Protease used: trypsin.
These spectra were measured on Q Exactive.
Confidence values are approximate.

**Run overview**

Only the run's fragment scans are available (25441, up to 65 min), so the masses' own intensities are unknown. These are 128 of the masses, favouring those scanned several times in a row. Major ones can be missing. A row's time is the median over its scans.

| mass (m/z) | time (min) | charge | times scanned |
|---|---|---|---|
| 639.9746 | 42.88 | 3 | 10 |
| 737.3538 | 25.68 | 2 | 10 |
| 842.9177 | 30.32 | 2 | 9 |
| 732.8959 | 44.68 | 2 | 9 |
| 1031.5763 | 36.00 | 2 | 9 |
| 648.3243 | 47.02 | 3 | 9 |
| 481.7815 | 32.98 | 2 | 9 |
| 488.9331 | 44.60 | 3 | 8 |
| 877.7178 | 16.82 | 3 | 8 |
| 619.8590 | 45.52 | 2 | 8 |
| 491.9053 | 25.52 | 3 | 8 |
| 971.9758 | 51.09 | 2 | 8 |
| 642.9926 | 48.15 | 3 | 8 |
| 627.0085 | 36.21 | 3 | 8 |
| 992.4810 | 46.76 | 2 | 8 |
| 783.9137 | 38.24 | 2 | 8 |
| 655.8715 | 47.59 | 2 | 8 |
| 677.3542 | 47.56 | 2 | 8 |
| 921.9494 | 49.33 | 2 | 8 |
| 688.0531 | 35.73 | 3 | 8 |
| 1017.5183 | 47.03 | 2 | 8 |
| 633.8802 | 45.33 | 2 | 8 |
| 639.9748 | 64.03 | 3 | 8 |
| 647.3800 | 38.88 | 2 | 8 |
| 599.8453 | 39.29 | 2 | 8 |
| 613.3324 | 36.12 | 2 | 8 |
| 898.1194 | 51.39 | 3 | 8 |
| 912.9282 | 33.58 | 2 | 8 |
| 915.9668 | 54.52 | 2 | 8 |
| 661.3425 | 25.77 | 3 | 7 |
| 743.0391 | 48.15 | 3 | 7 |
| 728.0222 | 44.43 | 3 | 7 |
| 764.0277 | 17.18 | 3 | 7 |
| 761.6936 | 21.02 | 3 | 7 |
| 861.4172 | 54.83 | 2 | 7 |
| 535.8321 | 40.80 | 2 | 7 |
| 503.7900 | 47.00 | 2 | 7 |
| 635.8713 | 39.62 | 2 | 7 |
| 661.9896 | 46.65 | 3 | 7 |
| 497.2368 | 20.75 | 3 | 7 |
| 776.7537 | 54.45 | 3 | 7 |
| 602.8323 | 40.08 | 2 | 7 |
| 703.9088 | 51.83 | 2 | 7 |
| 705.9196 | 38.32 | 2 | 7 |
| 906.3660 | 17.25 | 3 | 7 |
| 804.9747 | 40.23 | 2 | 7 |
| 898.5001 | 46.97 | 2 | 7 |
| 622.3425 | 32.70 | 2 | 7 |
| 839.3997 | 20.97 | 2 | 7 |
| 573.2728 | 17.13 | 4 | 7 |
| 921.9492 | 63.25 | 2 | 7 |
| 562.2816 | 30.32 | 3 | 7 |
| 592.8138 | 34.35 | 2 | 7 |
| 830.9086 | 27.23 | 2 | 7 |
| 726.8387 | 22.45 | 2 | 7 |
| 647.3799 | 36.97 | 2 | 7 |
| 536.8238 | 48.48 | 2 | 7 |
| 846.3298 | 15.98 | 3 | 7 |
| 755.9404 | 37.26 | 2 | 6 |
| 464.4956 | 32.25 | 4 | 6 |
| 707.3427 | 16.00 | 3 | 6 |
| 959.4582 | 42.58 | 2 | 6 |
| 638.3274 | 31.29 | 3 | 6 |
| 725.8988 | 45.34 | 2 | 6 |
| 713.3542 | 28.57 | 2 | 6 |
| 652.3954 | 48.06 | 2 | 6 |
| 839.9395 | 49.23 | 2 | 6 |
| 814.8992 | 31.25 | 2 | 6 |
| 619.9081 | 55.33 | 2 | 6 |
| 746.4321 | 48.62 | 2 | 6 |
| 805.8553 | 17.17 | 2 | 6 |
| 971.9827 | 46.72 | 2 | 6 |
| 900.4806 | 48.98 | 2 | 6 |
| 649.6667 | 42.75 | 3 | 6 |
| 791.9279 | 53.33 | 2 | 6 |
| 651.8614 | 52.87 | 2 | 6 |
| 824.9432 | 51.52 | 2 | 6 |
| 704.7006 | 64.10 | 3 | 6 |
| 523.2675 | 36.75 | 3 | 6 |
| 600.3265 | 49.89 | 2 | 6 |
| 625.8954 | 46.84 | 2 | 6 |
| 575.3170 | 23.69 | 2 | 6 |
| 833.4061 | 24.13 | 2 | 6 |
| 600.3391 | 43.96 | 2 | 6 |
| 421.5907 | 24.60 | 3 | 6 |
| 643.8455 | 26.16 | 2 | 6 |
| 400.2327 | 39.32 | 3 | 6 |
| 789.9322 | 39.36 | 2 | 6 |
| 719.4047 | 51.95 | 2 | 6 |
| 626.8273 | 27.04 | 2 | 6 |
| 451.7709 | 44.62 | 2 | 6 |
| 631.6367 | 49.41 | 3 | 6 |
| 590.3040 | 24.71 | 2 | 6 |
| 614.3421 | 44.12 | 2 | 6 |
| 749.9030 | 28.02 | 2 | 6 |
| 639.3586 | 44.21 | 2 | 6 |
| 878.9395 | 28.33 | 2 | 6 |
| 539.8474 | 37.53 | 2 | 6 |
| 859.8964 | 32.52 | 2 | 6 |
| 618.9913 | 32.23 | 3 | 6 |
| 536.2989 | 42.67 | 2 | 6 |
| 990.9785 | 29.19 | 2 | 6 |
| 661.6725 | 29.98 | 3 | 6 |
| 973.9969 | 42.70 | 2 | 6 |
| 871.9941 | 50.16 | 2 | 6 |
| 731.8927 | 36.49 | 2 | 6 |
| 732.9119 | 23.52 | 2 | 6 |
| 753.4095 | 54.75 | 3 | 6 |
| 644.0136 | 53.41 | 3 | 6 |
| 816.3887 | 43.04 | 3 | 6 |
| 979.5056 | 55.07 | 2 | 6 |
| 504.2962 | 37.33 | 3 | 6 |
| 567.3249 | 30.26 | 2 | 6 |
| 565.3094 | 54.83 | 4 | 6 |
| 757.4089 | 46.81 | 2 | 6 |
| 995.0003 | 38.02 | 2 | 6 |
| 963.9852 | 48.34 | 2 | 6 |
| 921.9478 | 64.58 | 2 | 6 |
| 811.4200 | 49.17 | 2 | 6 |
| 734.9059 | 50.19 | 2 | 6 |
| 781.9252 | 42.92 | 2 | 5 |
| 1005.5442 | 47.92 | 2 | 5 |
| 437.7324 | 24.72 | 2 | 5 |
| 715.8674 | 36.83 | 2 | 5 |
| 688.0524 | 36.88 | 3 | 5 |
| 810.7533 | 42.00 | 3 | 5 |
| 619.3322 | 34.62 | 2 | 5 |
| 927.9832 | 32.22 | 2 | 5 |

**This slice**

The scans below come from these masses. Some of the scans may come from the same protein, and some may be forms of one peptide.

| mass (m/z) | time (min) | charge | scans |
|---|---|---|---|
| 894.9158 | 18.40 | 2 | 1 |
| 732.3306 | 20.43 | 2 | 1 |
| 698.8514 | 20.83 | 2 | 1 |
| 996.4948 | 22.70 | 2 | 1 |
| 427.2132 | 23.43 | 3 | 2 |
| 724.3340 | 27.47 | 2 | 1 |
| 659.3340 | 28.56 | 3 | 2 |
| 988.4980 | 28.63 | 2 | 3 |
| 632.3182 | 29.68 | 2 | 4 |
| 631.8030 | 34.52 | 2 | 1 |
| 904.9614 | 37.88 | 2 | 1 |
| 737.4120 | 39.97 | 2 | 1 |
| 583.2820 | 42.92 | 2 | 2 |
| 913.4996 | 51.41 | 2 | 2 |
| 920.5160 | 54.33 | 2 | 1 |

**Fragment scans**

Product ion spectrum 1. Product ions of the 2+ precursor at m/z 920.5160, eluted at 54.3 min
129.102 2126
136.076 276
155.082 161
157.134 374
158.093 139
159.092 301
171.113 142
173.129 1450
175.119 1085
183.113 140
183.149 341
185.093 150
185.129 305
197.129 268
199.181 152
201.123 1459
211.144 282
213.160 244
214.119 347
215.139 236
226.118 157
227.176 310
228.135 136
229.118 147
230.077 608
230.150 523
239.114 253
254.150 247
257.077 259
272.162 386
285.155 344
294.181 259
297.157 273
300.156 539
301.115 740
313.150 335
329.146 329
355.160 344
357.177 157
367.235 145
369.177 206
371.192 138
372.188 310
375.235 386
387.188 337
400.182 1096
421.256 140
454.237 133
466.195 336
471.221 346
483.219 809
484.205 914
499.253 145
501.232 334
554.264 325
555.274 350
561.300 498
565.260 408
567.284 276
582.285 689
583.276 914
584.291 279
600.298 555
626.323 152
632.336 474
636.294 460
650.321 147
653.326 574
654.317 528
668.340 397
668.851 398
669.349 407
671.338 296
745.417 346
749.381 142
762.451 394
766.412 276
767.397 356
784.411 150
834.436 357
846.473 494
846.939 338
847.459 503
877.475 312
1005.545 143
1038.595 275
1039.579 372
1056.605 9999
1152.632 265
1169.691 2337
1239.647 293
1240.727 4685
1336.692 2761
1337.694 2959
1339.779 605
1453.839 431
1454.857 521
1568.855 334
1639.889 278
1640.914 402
Putative peptide: TVADNVALPLTLAGELSR [99%]
Fragment matches:
  175.119 y(1) +R
  375.235 y(3) +LS
  561.300 y(5) +GE
  632.336 y(6) +A
  745.417 y(7) +L
  846.473 y(8) +T
  1056.605 y(10) +PL
  1169.691 y(11) +L
  1240.727 y(12) +A
  1453.839 y(14) +NV
  1568.855 y(15) +D
  1639.889 y(16) +A
  201.123 b(2) +TV
  272.162 b(3) +A
  387.188 b(4) +D
  501.232 b(5) +N
  600.298 b(6) +V
  671.338 b(7) +A
  158.093 y(1)-NH3
  1038.595 y(10)-H2O
  1039.579 y(10)-NH3
  183.113 b(2)-H2O
  254.150 b(3)-H2O
  369.177 b(4)-H2O
  483.219 b(5)-H2O
  484.205 b(5)-NH3
  582.285 b(6)-H2O
  583.276 b(6)-NH3
  653.326 b(7)-H2O
  654.317 b(7)-NH3
  766.412 b(8)-H2O
  767.397 b(8)-NH3
  173.129 a(2)
  157.134 internal-AL-CO
  171.113 internal-VA
  183.149 internal-LP-CO
  185.129 internal-AL
  197.129 internal-LT-H2O
  211.144 internal-LP
  214.119 internal-NV
  215.139 internal-LT
  230.077 internal-DN
  285.155 internal-NVA
  300.156 internal-GEL
  301.115 internal-ADN
  329.146 internal-DNV
  371.192 internal-LAGE
  400.182 internal-VADN

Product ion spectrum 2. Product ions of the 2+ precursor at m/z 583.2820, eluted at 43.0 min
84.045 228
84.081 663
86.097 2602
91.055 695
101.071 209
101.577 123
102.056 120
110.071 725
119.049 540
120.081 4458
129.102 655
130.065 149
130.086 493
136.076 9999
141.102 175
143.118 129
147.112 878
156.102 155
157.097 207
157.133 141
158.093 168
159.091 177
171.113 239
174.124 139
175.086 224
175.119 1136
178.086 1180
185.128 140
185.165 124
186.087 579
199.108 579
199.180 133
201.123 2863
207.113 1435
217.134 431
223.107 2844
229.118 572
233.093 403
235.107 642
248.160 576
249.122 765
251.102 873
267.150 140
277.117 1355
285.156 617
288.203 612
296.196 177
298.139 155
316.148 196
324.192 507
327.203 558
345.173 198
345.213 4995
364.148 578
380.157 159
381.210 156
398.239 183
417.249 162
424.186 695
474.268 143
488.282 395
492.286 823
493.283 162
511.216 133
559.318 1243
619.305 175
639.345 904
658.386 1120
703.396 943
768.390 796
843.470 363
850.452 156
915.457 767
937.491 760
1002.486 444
Putative peptide: YSFEFFPTK [99%]
Fragment matches:
  147.112 y(1) +K
  248.160 y(2) +T
  345.213 y(3) +P
  639.345 y(5) +FF
  768.390 y(6) +E
  915.457 y(7) +F
  1002.486 y(8) +S
  251.102 b(2) +YS
  129.102 y(1)-H2O
  130.086 y(1)-NH3
  327.203 y(3)-H2O
  474.268 y(4)-H2O
  233.093 b(2)-H2O
  380.157 b(3)-H2O
  223.107 a(2)
  171.113 internal-PT-CO
  199.108 internal-PT
  207.113 internal-SF-CO
  235.107 internal-SF
  249.122 internal-FE-CO
  277.117 internal-FE
  364.148 internal-SFE
  424.186 internal-FEF
  511.216 internal-SFEF
  84.045 imm(E-H2O)
  84.081 imm(K-NH3)
  102.056 imm(E)
  120.081 imm(F)
  136.076 imm(Y)

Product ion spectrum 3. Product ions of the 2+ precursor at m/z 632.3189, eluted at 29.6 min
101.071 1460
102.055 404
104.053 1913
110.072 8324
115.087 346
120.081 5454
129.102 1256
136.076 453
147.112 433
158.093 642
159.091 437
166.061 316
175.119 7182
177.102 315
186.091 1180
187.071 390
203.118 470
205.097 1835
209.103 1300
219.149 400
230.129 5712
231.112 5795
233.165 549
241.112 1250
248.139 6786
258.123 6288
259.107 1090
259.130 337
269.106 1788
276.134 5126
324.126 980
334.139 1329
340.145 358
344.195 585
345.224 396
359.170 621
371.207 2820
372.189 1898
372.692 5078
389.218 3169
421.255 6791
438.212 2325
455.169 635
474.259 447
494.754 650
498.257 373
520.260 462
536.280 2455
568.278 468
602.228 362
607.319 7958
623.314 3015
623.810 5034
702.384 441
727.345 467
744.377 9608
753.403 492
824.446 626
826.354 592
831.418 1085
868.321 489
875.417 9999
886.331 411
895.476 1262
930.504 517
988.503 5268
Putative peptide: QFIMHADFVR [99%]
Fragment matches:
  175.119 y(1) +R
  421.255 y(3) +FV
  536.280 y(4) +D
  607.319 y(5) +A
  744.377 y(6) +H
  372.692 y(6)^2+
  875.417 y(7) +M
  438.212 y(7)^2+
  988.503 y(8) +I
  494.754 y(8)^2+
  276.134 b(2) +QF
  389.218 b(3) +I
  520.260 b(4) +M
  158.093 y(1)-NH3
  727.345 y(6)-NH3
  258.123 b(2)-H2O
  259.107 b(2)-NH3
  371.207 b(3)-H2O
  372.189 b(3)-NH3
  826.354 b(7)-NH3
  101.071 a(1)
  248.139 a(2)
  623.314 precursor-H2O^2+
  623.810 precursor-NH3^2+
  187.071 internal-AD
  209.103 internal-HA
  241.112 internal-MH-CO
  269.106 internal-MH
  334.139 internal-ADF
  340.145 internal-MHA
  455.169 internal-MHAD
  104.053 imm(M)
  110.072 imm(H)
  120.081 imm(F)

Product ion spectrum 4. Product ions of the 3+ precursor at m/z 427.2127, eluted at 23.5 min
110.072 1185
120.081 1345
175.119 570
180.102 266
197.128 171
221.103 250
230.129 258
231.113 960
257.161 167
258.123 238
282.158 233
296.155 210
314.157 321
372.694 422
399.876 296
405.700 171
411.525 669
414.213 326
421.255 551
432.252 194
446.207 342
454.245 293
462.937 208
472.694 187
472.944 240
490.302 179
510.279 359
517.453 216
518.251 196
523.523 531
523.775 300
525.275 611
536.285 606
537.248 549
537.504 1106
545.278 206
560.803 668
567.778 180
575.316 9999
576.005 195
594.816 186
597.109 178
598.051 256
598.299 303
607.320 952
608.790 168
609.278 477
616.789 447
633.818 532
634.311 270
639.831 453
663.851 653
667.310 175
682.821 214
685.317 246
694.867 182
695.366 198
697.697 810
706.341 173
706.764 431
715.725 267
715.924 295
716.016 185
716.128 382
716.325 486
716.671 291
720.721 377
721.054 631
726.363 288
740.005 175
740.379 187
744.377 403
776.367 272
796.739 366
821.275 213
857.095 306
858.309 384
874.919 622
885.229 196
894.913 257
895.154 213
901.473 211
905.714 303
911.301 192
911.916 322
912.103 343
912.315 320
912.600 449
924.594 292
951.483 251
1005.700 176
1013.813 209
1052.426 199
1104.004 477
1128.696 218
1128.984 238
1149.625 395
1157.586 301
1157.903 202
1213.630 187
Against scan 3, this peptide measures about 15.99 Da heavier. Shared peaks include that scan's y(1), y(3), y(4), y(5), y(6) and y(6)^2+. Shifted by that mass, divided by the ion's charge: scan 3's y(7)^2+ to 446.207.
Putative peptide: QFIM[Oxidation]HADFVR [99%]
Fragment matches:
  175.119 y(1) +R
  421.255 y(3) +FV
  536.285 y(4) +D
  607.320 y(5) +A
  744.377 y(6) +H
  372.694 y(6)^2+
  446.207 y(7)^2+ +M[Oxidation]
  257.161 y(2)-NH3
  726.363 y(6)-H2O
  414.213 y(7)-CH4SO^2+
  567.778 y(9)-NH3^2+
  258.123 b(2)-H2O
  110.072 imm(H)
  120.081 imm(F)

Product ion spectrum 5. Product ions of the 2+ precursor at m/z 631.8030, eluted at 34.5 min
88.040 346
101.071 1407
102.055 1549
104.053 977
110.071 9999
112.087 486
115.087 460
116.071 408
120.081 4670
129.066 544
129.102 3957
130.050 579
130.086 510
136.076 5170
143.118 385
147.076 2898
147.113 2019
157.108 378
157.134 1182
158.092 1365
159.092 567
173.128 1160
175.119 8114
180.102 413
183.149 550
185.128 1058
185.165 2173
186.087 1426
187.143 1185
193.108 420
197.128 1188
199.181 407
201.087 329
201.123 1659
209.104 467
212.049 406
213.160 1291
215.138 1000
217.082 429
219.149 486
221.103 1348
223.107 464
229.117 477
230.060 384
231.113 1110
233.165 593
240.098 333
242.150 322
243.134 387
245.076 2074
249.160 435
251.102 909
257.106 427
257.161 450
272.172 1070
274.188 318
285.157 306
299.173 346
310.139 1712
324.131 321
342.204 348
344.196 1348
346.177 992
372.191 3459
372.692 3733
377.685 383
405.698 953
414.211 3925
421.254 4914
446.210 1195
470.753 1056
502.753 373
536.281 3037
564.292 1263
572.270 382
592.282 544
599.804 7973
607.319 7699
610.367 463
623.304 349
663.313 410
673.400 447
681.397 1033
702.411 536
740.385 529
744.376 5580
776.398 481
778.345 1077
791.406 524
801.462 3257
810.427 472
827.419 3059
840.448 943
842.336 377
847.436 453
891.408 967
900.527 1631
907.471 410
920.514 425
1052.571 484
Against scan 4, this peptide measures about 17.02 Da lighter. Recurring here: that scan's y(1), y(3), y(4), y(5), y(6), y(6)^2+ and y(7)^2+.
Putative peptide: [Gln->pyro-Glu]-QFIM[Oxidation]HADFVR [99%]
Fragment matches:
  175.119 y(1) +R
  274.188 y(2) +V
  421.254 y(3) +F
  536.281 y(4) +D
  607.319 y(5) +A
  744.376 y(6) +H
  372.692 y(6)^2+
  891.408 y(7) +M[Oxidation]
  446.210 y(7)^2+
  502.753 y(8)^2+ +I
  372.191 b(3) +[Gln->pyro-Glu]-QFI
  157.108 y(1)-H2O
  158.092 y(1)-NH3
  257.161 y(2)-NH3
  827.419 y(7)-CH4SO
  414.211 y(7)-CH4SO^2+
  470.753 y(8)-CH4SO^2+
  778.345 b(7)-CH4SO
  231.113 a(2)
  344.196 a(3)
  599.804 precursor-CH4SO^2+
  209.104 internal-HA
  324.131 internal-HAD
  88.040 imm(D)
  101.071 imm(Q)
  104.053 imm(M)
  110.071 imm(H)
  112.087 imm(R-NH3)
  120.081 imm(F)

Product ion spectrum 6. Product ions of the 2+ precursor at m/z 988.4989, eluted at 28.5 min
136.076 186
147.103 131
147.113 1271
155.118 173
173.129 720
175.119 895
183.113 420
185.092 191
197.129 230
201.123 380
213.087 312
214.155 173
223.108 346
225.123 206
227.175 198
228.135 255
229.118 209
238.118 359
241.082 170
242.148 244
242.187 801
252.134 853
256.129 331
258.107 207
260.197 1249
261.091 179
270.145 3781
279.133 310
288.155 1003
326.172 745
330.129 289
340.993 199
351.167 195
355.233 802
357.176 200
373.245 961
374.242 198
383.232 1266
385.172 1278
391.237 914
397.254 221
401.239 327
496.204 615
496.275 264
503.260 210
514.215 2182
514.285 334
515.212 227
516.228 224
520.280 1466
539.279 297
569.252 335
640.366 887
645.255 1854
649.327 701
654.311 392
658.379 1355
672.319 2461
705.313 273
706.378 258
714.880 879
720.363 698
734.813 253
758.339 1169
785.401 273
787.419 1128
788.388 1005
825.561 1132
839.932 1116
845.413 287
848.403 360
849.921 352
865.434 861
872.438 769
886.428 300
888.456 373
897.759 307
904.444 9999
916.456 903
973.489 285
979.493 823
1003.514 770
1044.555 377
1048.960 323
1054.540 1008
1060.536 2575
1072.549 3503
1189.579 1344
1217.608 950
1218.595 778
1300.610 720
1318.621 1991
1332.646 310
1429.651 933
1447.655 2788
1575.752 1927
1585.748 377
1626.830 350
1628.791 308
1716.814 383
Putative peptide: LSSIKEEEGVPSAEEMIK [99%]
Fragment matches:
  147.113 y(1) +K
  260.197 y(2) +I
  391.237 y(3) +M
  520.280 y(4) +E
  649.327 y(5) +E
  720.363 y(6) +A
  904.444 y(8) +PS
  1003.514 y(9) +V
  1060.536 y(10) +G
  1189.579 y(11) +E
  1318.621 y(12) +E
  1447.655 y(13) +E
  1575.752 y(14) +K
  788.388 y(14)^2+
  201.123 b(2) +LS
  288.155 b(3) +S
  401.239 b(4) +I
  658.379 b(6) +KE
  787.419 b(7) +E
  916.456 b(8) +E
  973.489 b(9) +G
  1072.549 b(10) +V
  1585.748 b(15)
  1716.814 b(16) +M
  242.187 y(2)-H2O
  503.260 y(4)-NH3
  886.428 y(8)-H2O
  1300.610 y(12)-H2O
  1429.651 y(13)-H2O
  183.113 b(2)-H2O
  270.145 b(3)-H2O
  383.232 b(4)-H2O
  640.366 b(6)-H2O
  1054.540 b(10)-H2O
  173.129 a(2)
  373.245 a(4)
  1044.555 a(10)
  979.493 precursor-H2O^2+
  185.092 internal-PS
  197.129 internal-VP
  238.118 internal-PSA-H2O
  256.129 internal-PSA
  261.091 internal-EM
  330.129 internal-AEE
  385.172 internal-PSAE
  514.215 internal-PSAEE
  516.228 internal-KEEE
  645.255 internal-PSAEEM

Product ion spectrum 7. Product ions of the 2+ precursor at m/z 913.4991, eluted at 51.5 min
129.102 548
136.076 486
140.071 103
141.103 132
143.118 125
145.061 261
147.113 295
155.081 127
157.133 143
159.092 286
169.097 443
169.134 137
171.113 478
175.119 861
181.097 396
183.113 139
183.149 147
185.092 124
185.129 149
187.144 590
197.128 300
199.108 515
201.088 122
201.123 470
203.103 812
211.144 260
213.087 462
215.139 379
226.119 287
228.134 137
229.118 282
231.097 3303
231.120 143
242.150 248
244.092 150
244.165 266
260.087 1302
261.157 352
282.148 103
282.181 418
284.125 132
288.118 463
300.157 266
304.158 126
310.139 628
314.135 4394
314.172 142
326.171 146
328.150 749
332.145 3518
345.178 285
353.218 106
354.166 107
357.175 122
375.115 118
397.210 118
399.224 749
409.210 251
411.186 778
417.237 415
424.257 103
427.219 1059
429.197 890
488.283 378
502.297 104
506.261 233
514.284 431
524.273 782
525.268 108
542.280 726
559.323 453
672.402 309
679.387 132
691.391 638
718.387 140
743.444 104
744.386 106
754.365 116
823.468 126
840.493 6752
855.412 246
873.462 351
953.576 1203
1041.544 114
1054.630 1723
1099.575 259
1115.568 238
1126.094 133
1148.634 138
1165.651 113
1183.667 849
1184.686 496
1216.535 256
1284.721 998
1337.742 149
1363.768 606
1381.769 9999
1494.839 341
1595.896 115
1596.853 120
Putative peptide: TETLPTETLPALAALER [99%]
Fragment matches:
  175.119 y(1) +R
  304.158 y(2) +E
  488.283 y(4) +AL
  559.323 y(5) +A
  672.402 y(6) +L
  743.444 y(7) +A
  840.493 y(8) +P
  953.576 y(9) +L
  1054.630 y(10) +T
  1183.667 y(11) +E
  1284.721 y(12) +T
  1381.769 y(13) +P
  691.391 y(13)^2+
  1494.839 y(14) +L
  1595.896 y(15) +T
  231.097 b(2) +TE
  332.145 b(3) +T
  542.280 b(5) +LP
  823.468 y(8)-NH3
  1165.651 y(11)-H2O
  1363.768 y(13)-H2O
  213.087 b(2)-H2O
  314.135 b(3)-H2O
  427.219 b(4)-H2O
  524.273 b(5)-H2O
  754.365 b(7)-H2O
  855.412 b(8)-H2O
  203.103 a(2)
  514.284 a(5)
  141.103 internal-PA-CO
  157.133 internal-AL-CO
  169.097 internal-PA
  171.113 internal-PT-CO
  181.097 internal-PT-H2O
  183.149 internal-LP-CO
  185.129 internal-AL
  187.144 internal-TL-CO
  197.128 internal-TL-H2O
  199.108 internal-PT
  211.144 internal-LP
  215.139 internal-TL
  282.181 internal-LPA
  310.139 internal-PTE-H2O
  314.172 internal-ALE
  328.150 internal-PTE
  353.218 internal-PALA
  424.257 internal-PALAA
  429.197 internal-PTET

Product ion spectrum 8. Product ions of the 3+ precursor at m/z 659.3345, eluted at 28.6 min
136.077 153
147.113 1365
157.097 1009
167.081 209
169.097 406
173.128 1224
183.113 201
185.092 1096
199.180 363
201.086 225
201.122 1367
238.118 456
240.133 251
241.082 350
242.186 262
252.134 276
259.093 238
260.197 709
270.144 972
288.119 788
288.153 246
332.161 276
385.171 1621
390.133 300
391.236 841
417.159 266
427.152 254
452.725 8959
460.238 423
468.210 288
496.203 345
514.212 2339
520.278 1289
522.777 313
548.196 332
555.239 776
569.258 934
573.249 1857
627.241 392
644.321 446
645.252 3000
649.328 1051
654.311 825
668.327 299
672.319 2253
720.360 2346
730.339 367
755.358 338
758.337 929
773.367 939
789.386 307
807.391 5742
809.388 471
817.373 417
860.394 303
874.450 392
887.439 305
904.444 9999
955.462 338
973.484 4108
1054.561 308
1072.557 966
The same neutral mass as scan 6, at another charge and at about the same time. The peaks in common include that scan's b(10), y(1), y(2), y(3), y(4), y(5), y(6) and y(8).
Putative peptide: LSSIKEEEGVPSAEEMIK [99%]
Fragment matches:
  147.113 y(1) +K
  260.197 y(2) +I
  391.236 y(3) +M
  520.278 y(4) +E
  649.328 y(5) +E
  720.360 y(6) +A
  807.391 y(7) +S
  904.444 y(8) +P
  452.725 y(8)^2+
  201.122 b(2) +LS
  288.153 b(3) +S
  973.484 b(9)
  1072.557 b(10) +V
  242.186 y(2)-H2O
  252.134 y(4)-NH3^2+
  789.386 y(7)-H2O
  183.113 b(2)-H2O
  270.144 b(3)-H2O
  955.462 b(9)-H2O
  173.128 a(2)
  157.097 internal-GV
  167.081 internal-PS-H2O
  185.092 internal-PS
  201.086 internal-AE
  241.082 internal-EE-H2O
  259.093 internal-EE
  288.119 internal-SAE
  385.171 internal-PSAE
  390.133 internal-EEM
  417.159 internal-SAEE
  514.212 internal-PSAEE
  645.252 internal-PSAEEM

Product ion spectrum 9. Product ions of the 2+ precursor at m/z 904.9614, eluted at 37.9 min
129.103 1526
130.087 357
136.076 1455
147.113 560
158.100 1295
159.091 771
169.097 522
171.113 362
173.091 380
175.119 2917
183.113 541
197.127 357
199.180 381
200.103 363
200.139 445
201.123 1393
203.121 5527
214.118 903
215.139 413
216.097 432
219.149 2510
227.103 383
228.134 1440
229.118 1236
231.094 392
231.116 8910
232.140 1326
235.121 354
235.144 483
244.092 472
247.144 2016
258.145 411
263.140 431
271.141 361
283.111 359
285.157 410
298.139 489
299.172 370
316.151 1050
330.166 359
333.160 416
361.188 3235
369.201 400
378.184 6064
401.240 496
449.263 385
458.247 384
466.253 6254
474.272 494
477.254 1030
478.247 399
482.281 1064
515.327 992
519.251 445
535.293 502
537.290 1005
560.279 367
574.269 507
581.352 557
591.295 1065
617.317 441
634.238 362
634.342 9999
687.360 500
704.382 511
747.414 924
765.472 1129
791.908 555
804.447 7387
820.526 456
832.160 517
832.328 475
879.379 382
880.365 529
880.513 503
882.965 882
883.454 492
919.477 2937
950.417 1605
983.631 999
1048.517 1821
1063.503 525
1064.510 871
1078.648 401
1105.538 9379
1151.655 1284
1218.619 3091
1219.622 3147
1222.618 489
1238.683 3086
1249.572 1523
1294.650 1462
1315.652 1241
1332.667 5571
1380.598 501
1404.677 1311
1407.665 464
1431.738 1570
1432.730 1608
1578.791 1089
Putative peptide: MVFVNLGEDGLPAPHGR [99%]
Fragment matches:
  175.119 y(1) +R
  232.140 y(2) +G
  369.201 y(3) +H
  466.253 y(4) +P
  537.290 y(5) +A
  634.342 y(6) +P
  804.447 y(8) +GL
  919.477 y(9) +D
  1048.517 y(10) +E
  1105.538 y(11) +G
  1218.619 y(12) +L
  1332.667 y(13) +N
  1431.738 y(14) +V
  1578.791 y(15) +F
  231.116 b(2) +MV
  378.184 b(3) +F
  477.254 b(4) +V
  591.295 b(5) +N
  704.382 b(6) +L
  617.317 y(6)-NH3
  1315.652 y(13)-NH3
  574.269 b(5)-NH3
  687.360 b(6)-NH3
  203.121 a(2)
  169.097 internal-PA
  171.113 internal-LG
  200.139 internal-NL-CO
  214.118 internal-VN
  219.149 internal-VF-CO
  228.134 internal-NL
  235.121 internal-PH
  247.144 internal-VF
  285.157 internal-NLG
  361.188 internal-FVN
  474.272 internal-FVNL
  1219.622 y(12) isotope
  1432.730 y(14) isotope

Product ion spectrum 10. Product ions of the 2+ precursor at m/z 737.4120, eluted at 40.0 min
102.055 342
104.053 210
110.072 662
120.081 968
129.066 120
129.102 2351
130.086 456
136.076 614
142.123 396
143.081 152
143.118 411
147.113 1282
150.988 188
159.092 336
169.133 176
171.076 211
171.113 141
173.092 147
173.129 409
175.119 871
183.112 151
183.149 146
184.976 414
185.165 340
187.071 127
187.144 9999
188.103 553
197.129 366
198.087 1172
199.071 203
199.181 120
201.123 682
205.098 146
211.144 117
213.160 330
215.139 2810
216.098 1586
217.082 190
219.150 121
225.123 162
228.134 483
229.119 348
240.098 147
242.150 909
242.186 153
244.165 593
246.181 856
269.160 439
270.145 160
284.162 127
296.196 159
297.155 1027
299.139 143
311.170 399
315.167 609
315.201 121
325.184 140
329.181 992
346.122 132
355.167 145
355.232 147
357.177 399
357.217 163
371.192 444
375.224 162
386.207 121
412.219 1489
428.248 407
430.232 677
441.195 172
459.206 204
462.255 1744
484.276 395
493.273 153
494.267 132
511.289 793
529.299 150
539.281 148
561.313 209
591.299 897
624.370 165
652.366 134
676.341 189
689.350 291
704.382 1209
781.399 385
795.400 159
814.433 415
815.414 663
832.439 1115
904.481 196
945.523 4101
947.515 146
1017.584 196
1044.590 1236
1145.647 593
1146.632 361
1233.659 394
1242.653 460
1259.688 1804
Putative peptide: TINTVLQLESEVK [99%]
Fragment matches:
  147.113 y(1) +K
  246.181 y(2) +V
  375.224 y(3) +E
  462.255 y(4) +S
  591.299 y(5) +E
  704.382 y(6) +L
  832.439 y(7) +Q
  945.523 y(8) +L
  1044.590 y(9) +V
  1145.647 y(10) +T
  1259.688 y(11) +N
  215.139 b(2) +TI
  329.181 b(3) +N
  430.232 b(4) +T
  529.299 b(5) +V
  129.102 y(1)-H2O
  130.086 y(1)-NH3
  357.217 y(3)-H2O
  814.433 y(7)-H2O
  815.414 y(7)-NH3
  1242.653 y(11)-NH3
  197.129 b(2)-H2O
  311.170 b(3)-H2O
  412.219 b(4)-H2O
  511.289 b(5)-H2O
  624.370 b(6)-H2O
  187.144 a(2)
  173.129 internal-TV-CO
  183.112 internal-TV-H2O
  185.165 internal-VL-CO
  188.103 internal-NT-CO
  198.087 internal-NT-H2O
  199.071 internal-ES-H2O
  201.123 internal-TV
  213.160 internal-VL
  216.098 internal-NT
  217.082 internal-ES
  228.134 internal-IN
  229.119 internal-EV
  242.150 internal-LQ
  297.155 internal-NTV-H2O
  315.167 internal-NTV
  346.122 internal-ESE
  355.232 internal-LQL
  371.192 internal-QLE
  428.248 internal-INTV
  459.206 internal-LESE
  484.276 internal-LQLE
  102.055 imm(E)

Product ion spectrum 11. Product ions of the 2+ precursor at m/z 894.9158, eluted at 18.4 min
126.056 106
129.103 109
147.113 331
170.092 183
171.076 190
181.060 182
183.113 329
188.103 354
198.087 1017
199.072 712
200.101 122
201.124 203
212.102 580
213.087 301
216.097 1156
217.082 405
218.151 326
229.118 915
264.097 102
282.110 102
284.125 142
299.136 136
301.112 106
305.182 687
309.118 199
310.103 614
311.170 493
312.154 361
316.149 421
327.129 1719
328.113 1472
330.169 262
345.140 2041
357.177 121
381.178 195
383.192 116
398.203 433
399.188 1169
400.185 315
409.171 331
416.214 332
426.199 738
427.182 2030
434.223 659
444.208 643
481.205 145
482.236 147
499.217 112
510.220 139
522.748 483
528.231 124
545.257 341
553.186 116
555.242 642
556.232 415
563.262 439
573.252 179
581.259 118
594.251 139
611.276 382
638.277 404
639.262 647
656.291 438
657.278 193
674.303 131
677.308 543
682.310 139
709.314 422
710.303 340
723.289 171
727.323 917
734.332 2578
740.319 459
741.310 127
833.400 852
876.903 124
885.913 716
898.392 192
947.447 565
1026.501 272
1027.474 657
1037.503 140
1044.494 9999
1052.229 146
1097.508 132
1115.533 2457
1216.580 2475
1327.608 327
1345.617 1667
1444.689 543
Putative peptide: QSEVETAPNVGNEESAK [99%]
Fragment matches:
  147.113 y(1) +K
  218.151 y(2) +A
  305.182 y(3) +S
  434.223 y(4) +E
  563.262 y(5) +E
  677.308 y(6) +N
  734.332 y(7) +G
  833.400 y(8) +V
  947.447 y(9) +N
  1044.494 y(10) +P
  522.748 y(10)^2+
  1115.533 y(11) +A
  1216.580 y(12) +T
  1345.617 y(13) +E
  1444.689 y(14) +V
  216.097 b(2) +QS
  345.140 b(3) +E
  444.208 b(4) +V
  573.252 b(5) +E
  674.303 b(6) +T
  129.103 y(1)-H2O
  201.124 y(2)-NH3
  416.214 y(4)-H2O
  545.257 y(5)-H2O
  1027.474 y(10)-NH3
  1327.608 y(13)-H2O
  198.087 b(2)-H2O
  199.072 b(2)-NH3
  327.129 b(3)-H2O
  328.113 b(3)-NH3
  426.199 b(4)-H2O
  427.182 b(4)-NH3
  555.242 b(5)-H2O
  656.291 b(6)-H2O
  657.278 b(6)-NH3
  727.323 b(7)-H2O
  188.103 a(2)
  885.913 precursor-H2O^2+
  212.102 internal-PN
  217.082 internal-SE
  229.118 internal-EV
  301.112 internal-GNE
  311.170 internal-PNV
  316.149 internal-SEV
  399.188 internal-ETAP
  400.185 internal-VGNE
  482.236 internal-PNVGN
  611.276 internal-PNVGNE

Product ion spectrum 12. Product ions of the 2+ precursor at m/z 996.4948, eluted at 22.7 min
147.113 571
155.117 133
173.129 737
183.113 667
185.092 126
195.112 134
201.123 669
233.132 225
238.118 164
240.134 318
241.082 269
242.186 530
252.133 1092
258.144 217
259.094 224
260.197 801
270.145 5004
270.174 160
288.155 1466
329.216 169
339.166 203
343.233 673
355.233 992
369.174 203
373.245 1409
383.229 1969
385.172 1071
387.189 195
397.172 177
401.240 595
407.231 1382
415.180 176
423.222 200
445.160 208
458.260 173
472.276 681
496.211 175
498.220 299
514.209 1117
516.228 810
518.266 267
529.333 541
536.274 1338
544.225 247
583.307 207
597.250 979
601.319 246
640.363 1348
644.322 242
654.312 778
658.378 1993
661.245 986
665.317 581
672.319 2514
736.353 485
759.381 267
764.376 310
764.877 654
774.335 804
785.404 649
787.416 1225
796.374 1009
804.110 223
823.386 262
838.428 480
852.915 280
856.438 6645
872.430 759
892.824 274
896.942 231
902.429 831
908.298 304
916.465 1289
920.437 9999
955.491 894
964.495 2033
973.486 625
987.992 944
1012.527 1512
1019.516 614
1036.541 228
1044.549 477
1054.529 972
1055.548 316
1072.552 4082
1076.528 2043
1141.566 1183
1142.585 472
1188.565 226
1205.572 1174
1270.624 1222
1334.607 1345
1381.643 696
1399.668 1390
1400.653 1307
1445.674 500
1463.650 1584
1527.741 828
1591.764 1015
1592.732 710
Compared with scan 6, this peptide measures about 15.99 Da heavier. Recurring here: scan 6's b(4), b(6), b(7), b(8), b(9), b(10), y(1) and y(2). Moved by the same mass: that scan's y(3) to 407.231, y(4) to 536.274, y(5) to 665.317, y(6) to 736.353, y(8) to 920.437.
Putative peptide: LSSIKEEEGVPSAEEM[Oxidation]IK [99%]
Fragment matches:
  147.113 y(1) +K
  260.197 y(2) +I
  407.231 y(3) +M[Oxidation]
  536.274 y(4) +E
  665.317 y(5) +E
  736.353 y(6) +A
  823.386 y(7) +S
  920.437 y(8) +P
  1019.516 y(9) +V
  1076.528 y(10) +G
  1205.572 y(11) +E
  1334.607 y(12) +E
  1463.650 y(13) +E
  1591.764 y(14) +K
  796.374 y(14)^2+
  852.915 y(15)^2+ +I
  201.123 b(2) +LS
  288.155 b(3) +S
  401.240 b(4) +I
  529.333 b(5) +K
  658.378 b(6) +E
  787.416 b(7) +E
  916.465 b(8) +E
  973.486 b(9) +G
  1072.552 b(10) +V
  242.186 y(2)-H2O
  343.233 y(3)-CH4SO
  472.276 y(4)-CH4SO
  518.266 y(4)-H2O
  601.319 y(5)-CH4SO
  856.438 y(8)-CH4SO
  902.429 y(8)-H2O
  1012.527 y(10)-CH4SO
  1141.566 y(11)-CH4SO
  764.376 y(14)-CH4SO^2+
  183.113 b(2)-H2O
  270.145 b(3)-H2O
  383.229 b(4)-H2O
  640.363 b(6)-H2O
  173.129 a(2)
  373.245 a(4)
  1044.549 a(10)
  964.495 precursor-CH4SO^2+
  185.092 internal-PS
  240.134 internal-KE-H2O
  241.082 internal-EE-H2O
  258.144 internal-KE
  259.094 internal-EE
  329.216 internal-SIK
  369.174 internal-KEE-H2O
  385.172 internal-PSAE
  387.189 internal-KEE
  415.180 internal-EEGV
  458.260 internal-SIKE
  516.228 internal-KEEE
  661.245 internal-PSAEEM[Oxidation]

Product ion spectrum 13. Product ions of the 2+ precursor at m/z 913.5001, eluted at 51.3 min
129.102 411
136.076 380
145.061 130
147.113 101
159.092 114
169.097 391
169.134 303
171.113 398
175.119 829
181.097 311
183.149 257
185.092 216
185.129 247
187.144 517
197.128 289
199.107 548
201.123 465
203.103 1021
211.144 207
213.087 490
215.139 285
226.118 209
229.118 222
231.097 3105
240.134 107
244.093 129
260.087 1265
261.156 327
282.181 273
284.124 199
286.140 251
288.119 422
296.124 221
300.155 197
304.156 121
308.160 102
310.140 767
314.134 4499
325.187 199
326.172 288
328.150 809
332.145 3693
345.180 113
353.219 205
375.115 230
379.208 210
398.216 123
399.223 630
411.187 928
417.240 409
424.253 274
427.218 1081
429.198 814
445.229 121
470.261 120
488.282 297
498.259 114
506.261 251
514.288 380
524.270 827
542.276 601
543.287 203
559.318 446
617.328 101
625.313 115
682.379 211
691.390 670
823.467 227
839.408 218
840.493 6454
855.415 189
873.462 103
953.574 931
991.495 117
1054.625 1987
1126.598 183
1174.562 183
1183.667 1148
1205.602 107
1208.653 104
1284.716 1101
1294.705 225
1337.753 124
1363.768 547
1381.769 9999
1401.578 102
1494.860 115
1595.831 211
Same precursor as scan 7 and at about the same time. Shared peaks include scan 7's y(8), y(9), y(10), y(11), y(12), y(13), y(13)^2+ and y(14).
Putative peptide: TETLPTETLPALAALER [99%]
Fragment matches:
  175.119 y(1) +R
  488.282 y(4) +ALE
  559.318 y(5) +A
  840.493 y(8) +PAL
  953.574 y(9) +L
  1054.625 y(10) +T
  1183.667 y(11) +E
  1284.716 y(12) +T
  1381.769 y(13) +P
  691.390 y(13)^2+
  1494.860 y(14) +L
  231.097 b(2) +TE
  332.145 b(3) +T
  445.229 b(4) +L
  542.276 b(5) +P
  823.467 y(8)-NH3
  1363.768 y(13)-H2O
  682.379 y(13)-H2O^2+
  213.087 b(2)-H2O
  314.134 b(3)-H2O
  427.218 b(4)-H2O
  524.270 b(5)-H2O
  625.313 b(6)-H2O
  855.415 b(8)-H2O
  203.103 a(2)
  514.288 a(5)
  169.097 internal-PA
  171.113 internal-PT-CO
  181.097 internal-PT-H2O
  183.149 internal-LP-CO
  185.129 internal-AL
  187.144 internal-TL-CO
  197.128 internal-TL-H2O
  199.107 internal-PT
  211.144 internal-LP
  215.139 internal-TL
  282.181 internal-LPA
  310.140 internal-PTE-H2O
  328.150 internal-PTE
  353.219 internal-PALA
  424.253 internal-PALAA
  429.198 internal-PTET

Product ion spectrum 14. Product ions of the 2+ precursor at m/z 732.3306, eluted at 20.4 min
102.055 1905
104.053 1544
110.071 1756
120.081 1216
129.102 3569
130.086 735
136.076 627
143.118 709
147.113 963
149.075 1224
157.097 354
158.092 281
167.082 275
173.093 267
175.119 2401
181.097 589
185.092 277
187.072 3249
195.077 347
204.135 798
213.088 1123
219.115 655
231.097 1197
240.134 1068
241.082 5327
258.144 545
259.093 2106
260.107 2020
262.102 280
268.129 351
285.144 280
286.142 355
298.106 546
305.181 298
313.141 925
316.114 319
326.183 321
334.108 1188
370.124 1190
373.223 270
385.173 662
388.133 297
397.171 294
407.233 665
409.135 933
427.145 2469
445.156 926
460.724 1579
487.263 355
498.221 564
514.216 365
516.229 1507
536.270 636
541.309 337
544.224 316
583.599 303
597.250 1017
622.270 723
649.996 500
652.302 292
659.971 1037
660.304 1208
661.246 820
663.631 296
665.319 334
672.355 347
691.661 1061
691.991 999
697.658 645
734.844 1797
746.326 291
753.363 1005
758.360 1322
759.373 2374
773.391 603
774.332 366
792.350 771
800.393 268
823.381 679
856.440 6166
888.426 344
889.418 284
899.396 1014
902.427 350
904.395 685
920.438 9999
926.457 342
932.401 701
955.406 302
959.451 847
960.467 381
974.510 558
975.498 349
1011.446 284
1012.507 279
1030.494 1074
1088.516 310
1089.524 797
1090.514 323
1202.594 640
Compared with scan 12, the neutral mass is about 528.33 Da lighter. The peaks in common include that scan's y(1), y(3), y(4), y(5), y(7) and y(8). Moved by the same mass: scan 12's b(7) to 259.093 (b(2) here), b(8) to 388.133 (b(3) here), b(9) to 445.156 (b(4) here), b(10) to 544.224 (b(5) here).
Putative peptide: EEEGVPSAEEM[Oxidation]IK [99%]
Fragment matches:
  147.113 y(1) +K
  407.233 y(3) +M[Oxidation]I
  536.270 y(4) +E
  665.319 y(5) +E
  823.381 y(7) +SA
  920.438 y(8) +P
  460.724 y(8)^2+
  259.093 b(2) +EE
  388.133 b(3) +E
  445.156 b(4) +G
  544.224 b(5) +V
  129.102 y(1)-H2O
  130.086 y(1)-NH3
  672.355 y(6)-CH4SO
  856.440 y(8)-CH4SO
  902.427 y(8)-H2O
  241.082 b(2)-H2O
  370.124 b(3)-H2O
  427.145 b(4)-H2O
  102.055 a(1)
  231.097 a(2)
  516.229 a(5)
  268.129 internal-EGV-H2O
  286.142 internal-EGV
  316.114 internal-EEG
  385.173 internal-PSAE
  514.216 internal-PSAEE
  661.246 internal-PSAEEM[Oxidation]
  104.053 imm(M)

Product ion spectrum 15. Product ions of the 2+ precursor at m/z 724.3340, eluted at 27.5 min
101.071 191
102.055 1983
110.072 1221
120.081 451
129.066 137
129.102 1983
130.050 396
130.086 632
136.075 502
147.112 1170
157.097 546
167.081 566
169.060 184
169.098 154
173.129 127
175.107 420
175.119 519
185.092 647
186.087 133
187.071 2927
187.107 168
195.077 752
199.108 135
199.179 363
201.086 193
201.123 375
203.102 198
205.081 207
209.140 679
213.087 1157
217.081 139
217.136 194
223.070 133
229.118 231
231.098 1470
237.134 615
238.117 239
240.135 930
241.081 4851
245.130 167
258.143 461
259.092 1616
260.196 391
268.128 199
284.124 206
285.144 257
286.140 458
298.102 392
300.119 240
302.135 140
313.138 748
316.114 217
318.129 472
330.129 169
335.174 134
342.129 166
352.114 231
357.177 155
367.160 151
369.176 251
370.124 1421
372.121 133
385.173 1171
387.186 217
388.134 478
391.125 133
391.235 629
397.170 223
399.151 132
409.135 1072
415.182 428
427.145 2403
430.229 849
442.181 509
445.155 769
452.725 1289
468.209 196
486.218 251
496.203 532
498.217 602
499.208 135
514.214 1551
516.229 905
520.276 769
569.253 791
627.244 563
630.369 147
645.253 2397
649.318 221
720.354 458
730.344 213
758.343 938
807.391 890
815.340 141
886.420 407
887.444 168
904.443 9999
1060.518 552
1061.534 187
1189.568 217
Against scan 14, the neutral mass is about 15.99 Da lighter. Recurring here: scan 14's b(2), b(3), b(4) and y(1). Moved by the same mass: scan 14's y(3) to 391.235, y(4) to 520.276, y(5) to 649.318, y(7) to 807.391, y(8) to 904.443.
Putative peptide: EEEGVPSAEEMIK [99%]
Fragment matches:
  147.112 y(1) +K
  260.196 y(2) +I
  391.235 y(3) +M
  520.276 y(4) +E
  649.318 y(5) +E
  720.354 y(6) +A
  807.391 y(7) +S
  904.443 y(8) +P
  452.725 y(8)^2+
  1060.518 y(10) +GV
  1189.568 y(11) +E
  259.092 b(2) +EE
  388.134 b(3) +E
  445.155 b(4) +G
  129.102 y(1)-H2O
  130.086 y(1)-NH3
  886.420 y(8)-H2O
  241.081 b(2)-H2O
  370.124 b(3)-H2O
  427.145 b(4)-H2O
  102.055 a(1)
  231.098 a(2)
  157.097 internal-GV
  167.081 internal-PS-H2O
  169.060 internal-EG-H2O
  185.092 internal-PS
  187.071 internal-EG
  201.086 internal-AE
  217.136 internal-MI-CO
  245.130 internal-MI
  268.128 internal-EGV-H2O
  286.140 internal-EGV
  298.102 internal-EEG-H2O
  316.114 internal-EEG
  330.129 internal-AEE
  385.173 internal-PSAE
  415.182 internal-EEGV
  514.214 internal-PSAEE
  645.253 internal-PSAEEM

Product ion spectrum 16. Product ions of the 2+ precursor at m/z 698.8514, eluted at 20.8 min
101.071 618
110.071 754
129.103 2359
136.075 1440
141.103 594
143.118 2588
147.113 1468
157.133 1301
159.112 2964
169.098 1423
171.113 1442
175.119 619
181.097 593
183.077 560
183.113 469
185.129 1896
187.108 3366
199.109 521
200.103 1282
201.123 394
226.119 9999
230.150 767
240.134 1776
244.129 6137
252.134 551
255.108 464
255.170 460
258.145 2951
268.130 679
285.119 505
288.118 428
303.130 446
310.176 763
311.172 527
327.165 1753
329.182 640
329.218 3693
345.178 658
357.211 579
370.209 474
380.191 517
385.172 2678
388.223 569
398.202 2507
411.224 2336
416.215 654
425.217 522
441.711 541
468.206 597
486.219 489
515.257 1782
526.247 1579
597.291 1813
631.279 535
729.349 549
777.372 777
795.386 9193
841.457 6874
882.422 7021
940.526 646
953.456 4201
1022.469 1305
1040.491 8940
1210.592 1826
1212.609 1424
Putative peptide: VSGLSASPTADTYK [99%]
Fragment matches:
  147.113 y(1) +K
  310.176 y(2) +Y
  411.224 y(3) +T
  526.247 y(4) +D
  597.291 y(5) +A
  795.386 y(7) +PT
  398.202 y(7)^2+
  882.422 y(8) +S
  441.711 y(8)^2+
  953.456 y(9) +A
  1040.491 y(10) +S
  1210.592 y(12) +GL
  187.108 b(2) +VS
  244.129 b(3) +G
  357.211 b(4) +L
  129.103 y(1)-H2O
  777.372 y(7)-H2O
  1022.469 y(10)-H2O
  169.098 b(2)-H2O
  226.119 b(3)-H2O
  159.112 a(2)
  329.218 a(4)
  143.118 internal-GL-CO
  171.113 internal-GL
  181.097 internal-PT-H2O
  183.113 internal-LS-H2O
  199.109 internal-PT
  201.123 internal-LS
  240.134 internal-SGL-H2O
  258.145 internal-SGL
  288.118 internal-TAD
  329.182 internal-GLSA
  345.178 internal-SGLS
  385.172 internal-PTAD
  486.219 internal-PTADT
  136.075 imm(Y)

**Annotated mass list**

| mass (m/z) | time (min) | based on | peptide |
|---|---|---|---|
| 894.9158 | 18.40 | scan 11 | QSEVETAPNVGNEESAK |
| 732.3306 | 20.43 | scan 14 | EEEGVPSAEEM[Oxidation]IK |
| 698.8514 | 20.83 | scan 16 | VSGLSASPTADTYK |
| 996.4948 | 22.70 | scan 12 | LSSIKEEEGVPSAEEM[Oxidation]IK |
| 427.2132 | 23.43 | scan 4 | QFIM[Oxidation]HADFVR |
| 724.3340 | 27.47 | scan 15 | EEEGVPSAEEMIK |
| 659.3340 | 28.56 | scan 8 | LSSIKEEEGVPSAEEMIK |
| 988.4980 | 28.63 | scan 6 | LSSIKEEEGVPSAEEMIK |
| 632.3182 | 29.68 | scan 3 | QFIMHADFVR |
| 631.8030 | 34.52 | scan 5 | [Gln->pyro-Glu]-QFIM[Oxidation]HADFVR |
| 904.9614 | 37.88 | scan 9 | MVFVNLGEDGLPAPHGR |
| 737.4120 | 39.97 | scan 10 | TINTVLQLESEVK |
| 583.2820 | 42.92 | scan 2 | YSFEFFPTK |
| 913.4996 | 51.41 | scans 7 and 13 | TETLPTETLPALAALER |
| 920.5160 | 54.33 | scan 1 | TVADNVALPLTLAGELSR |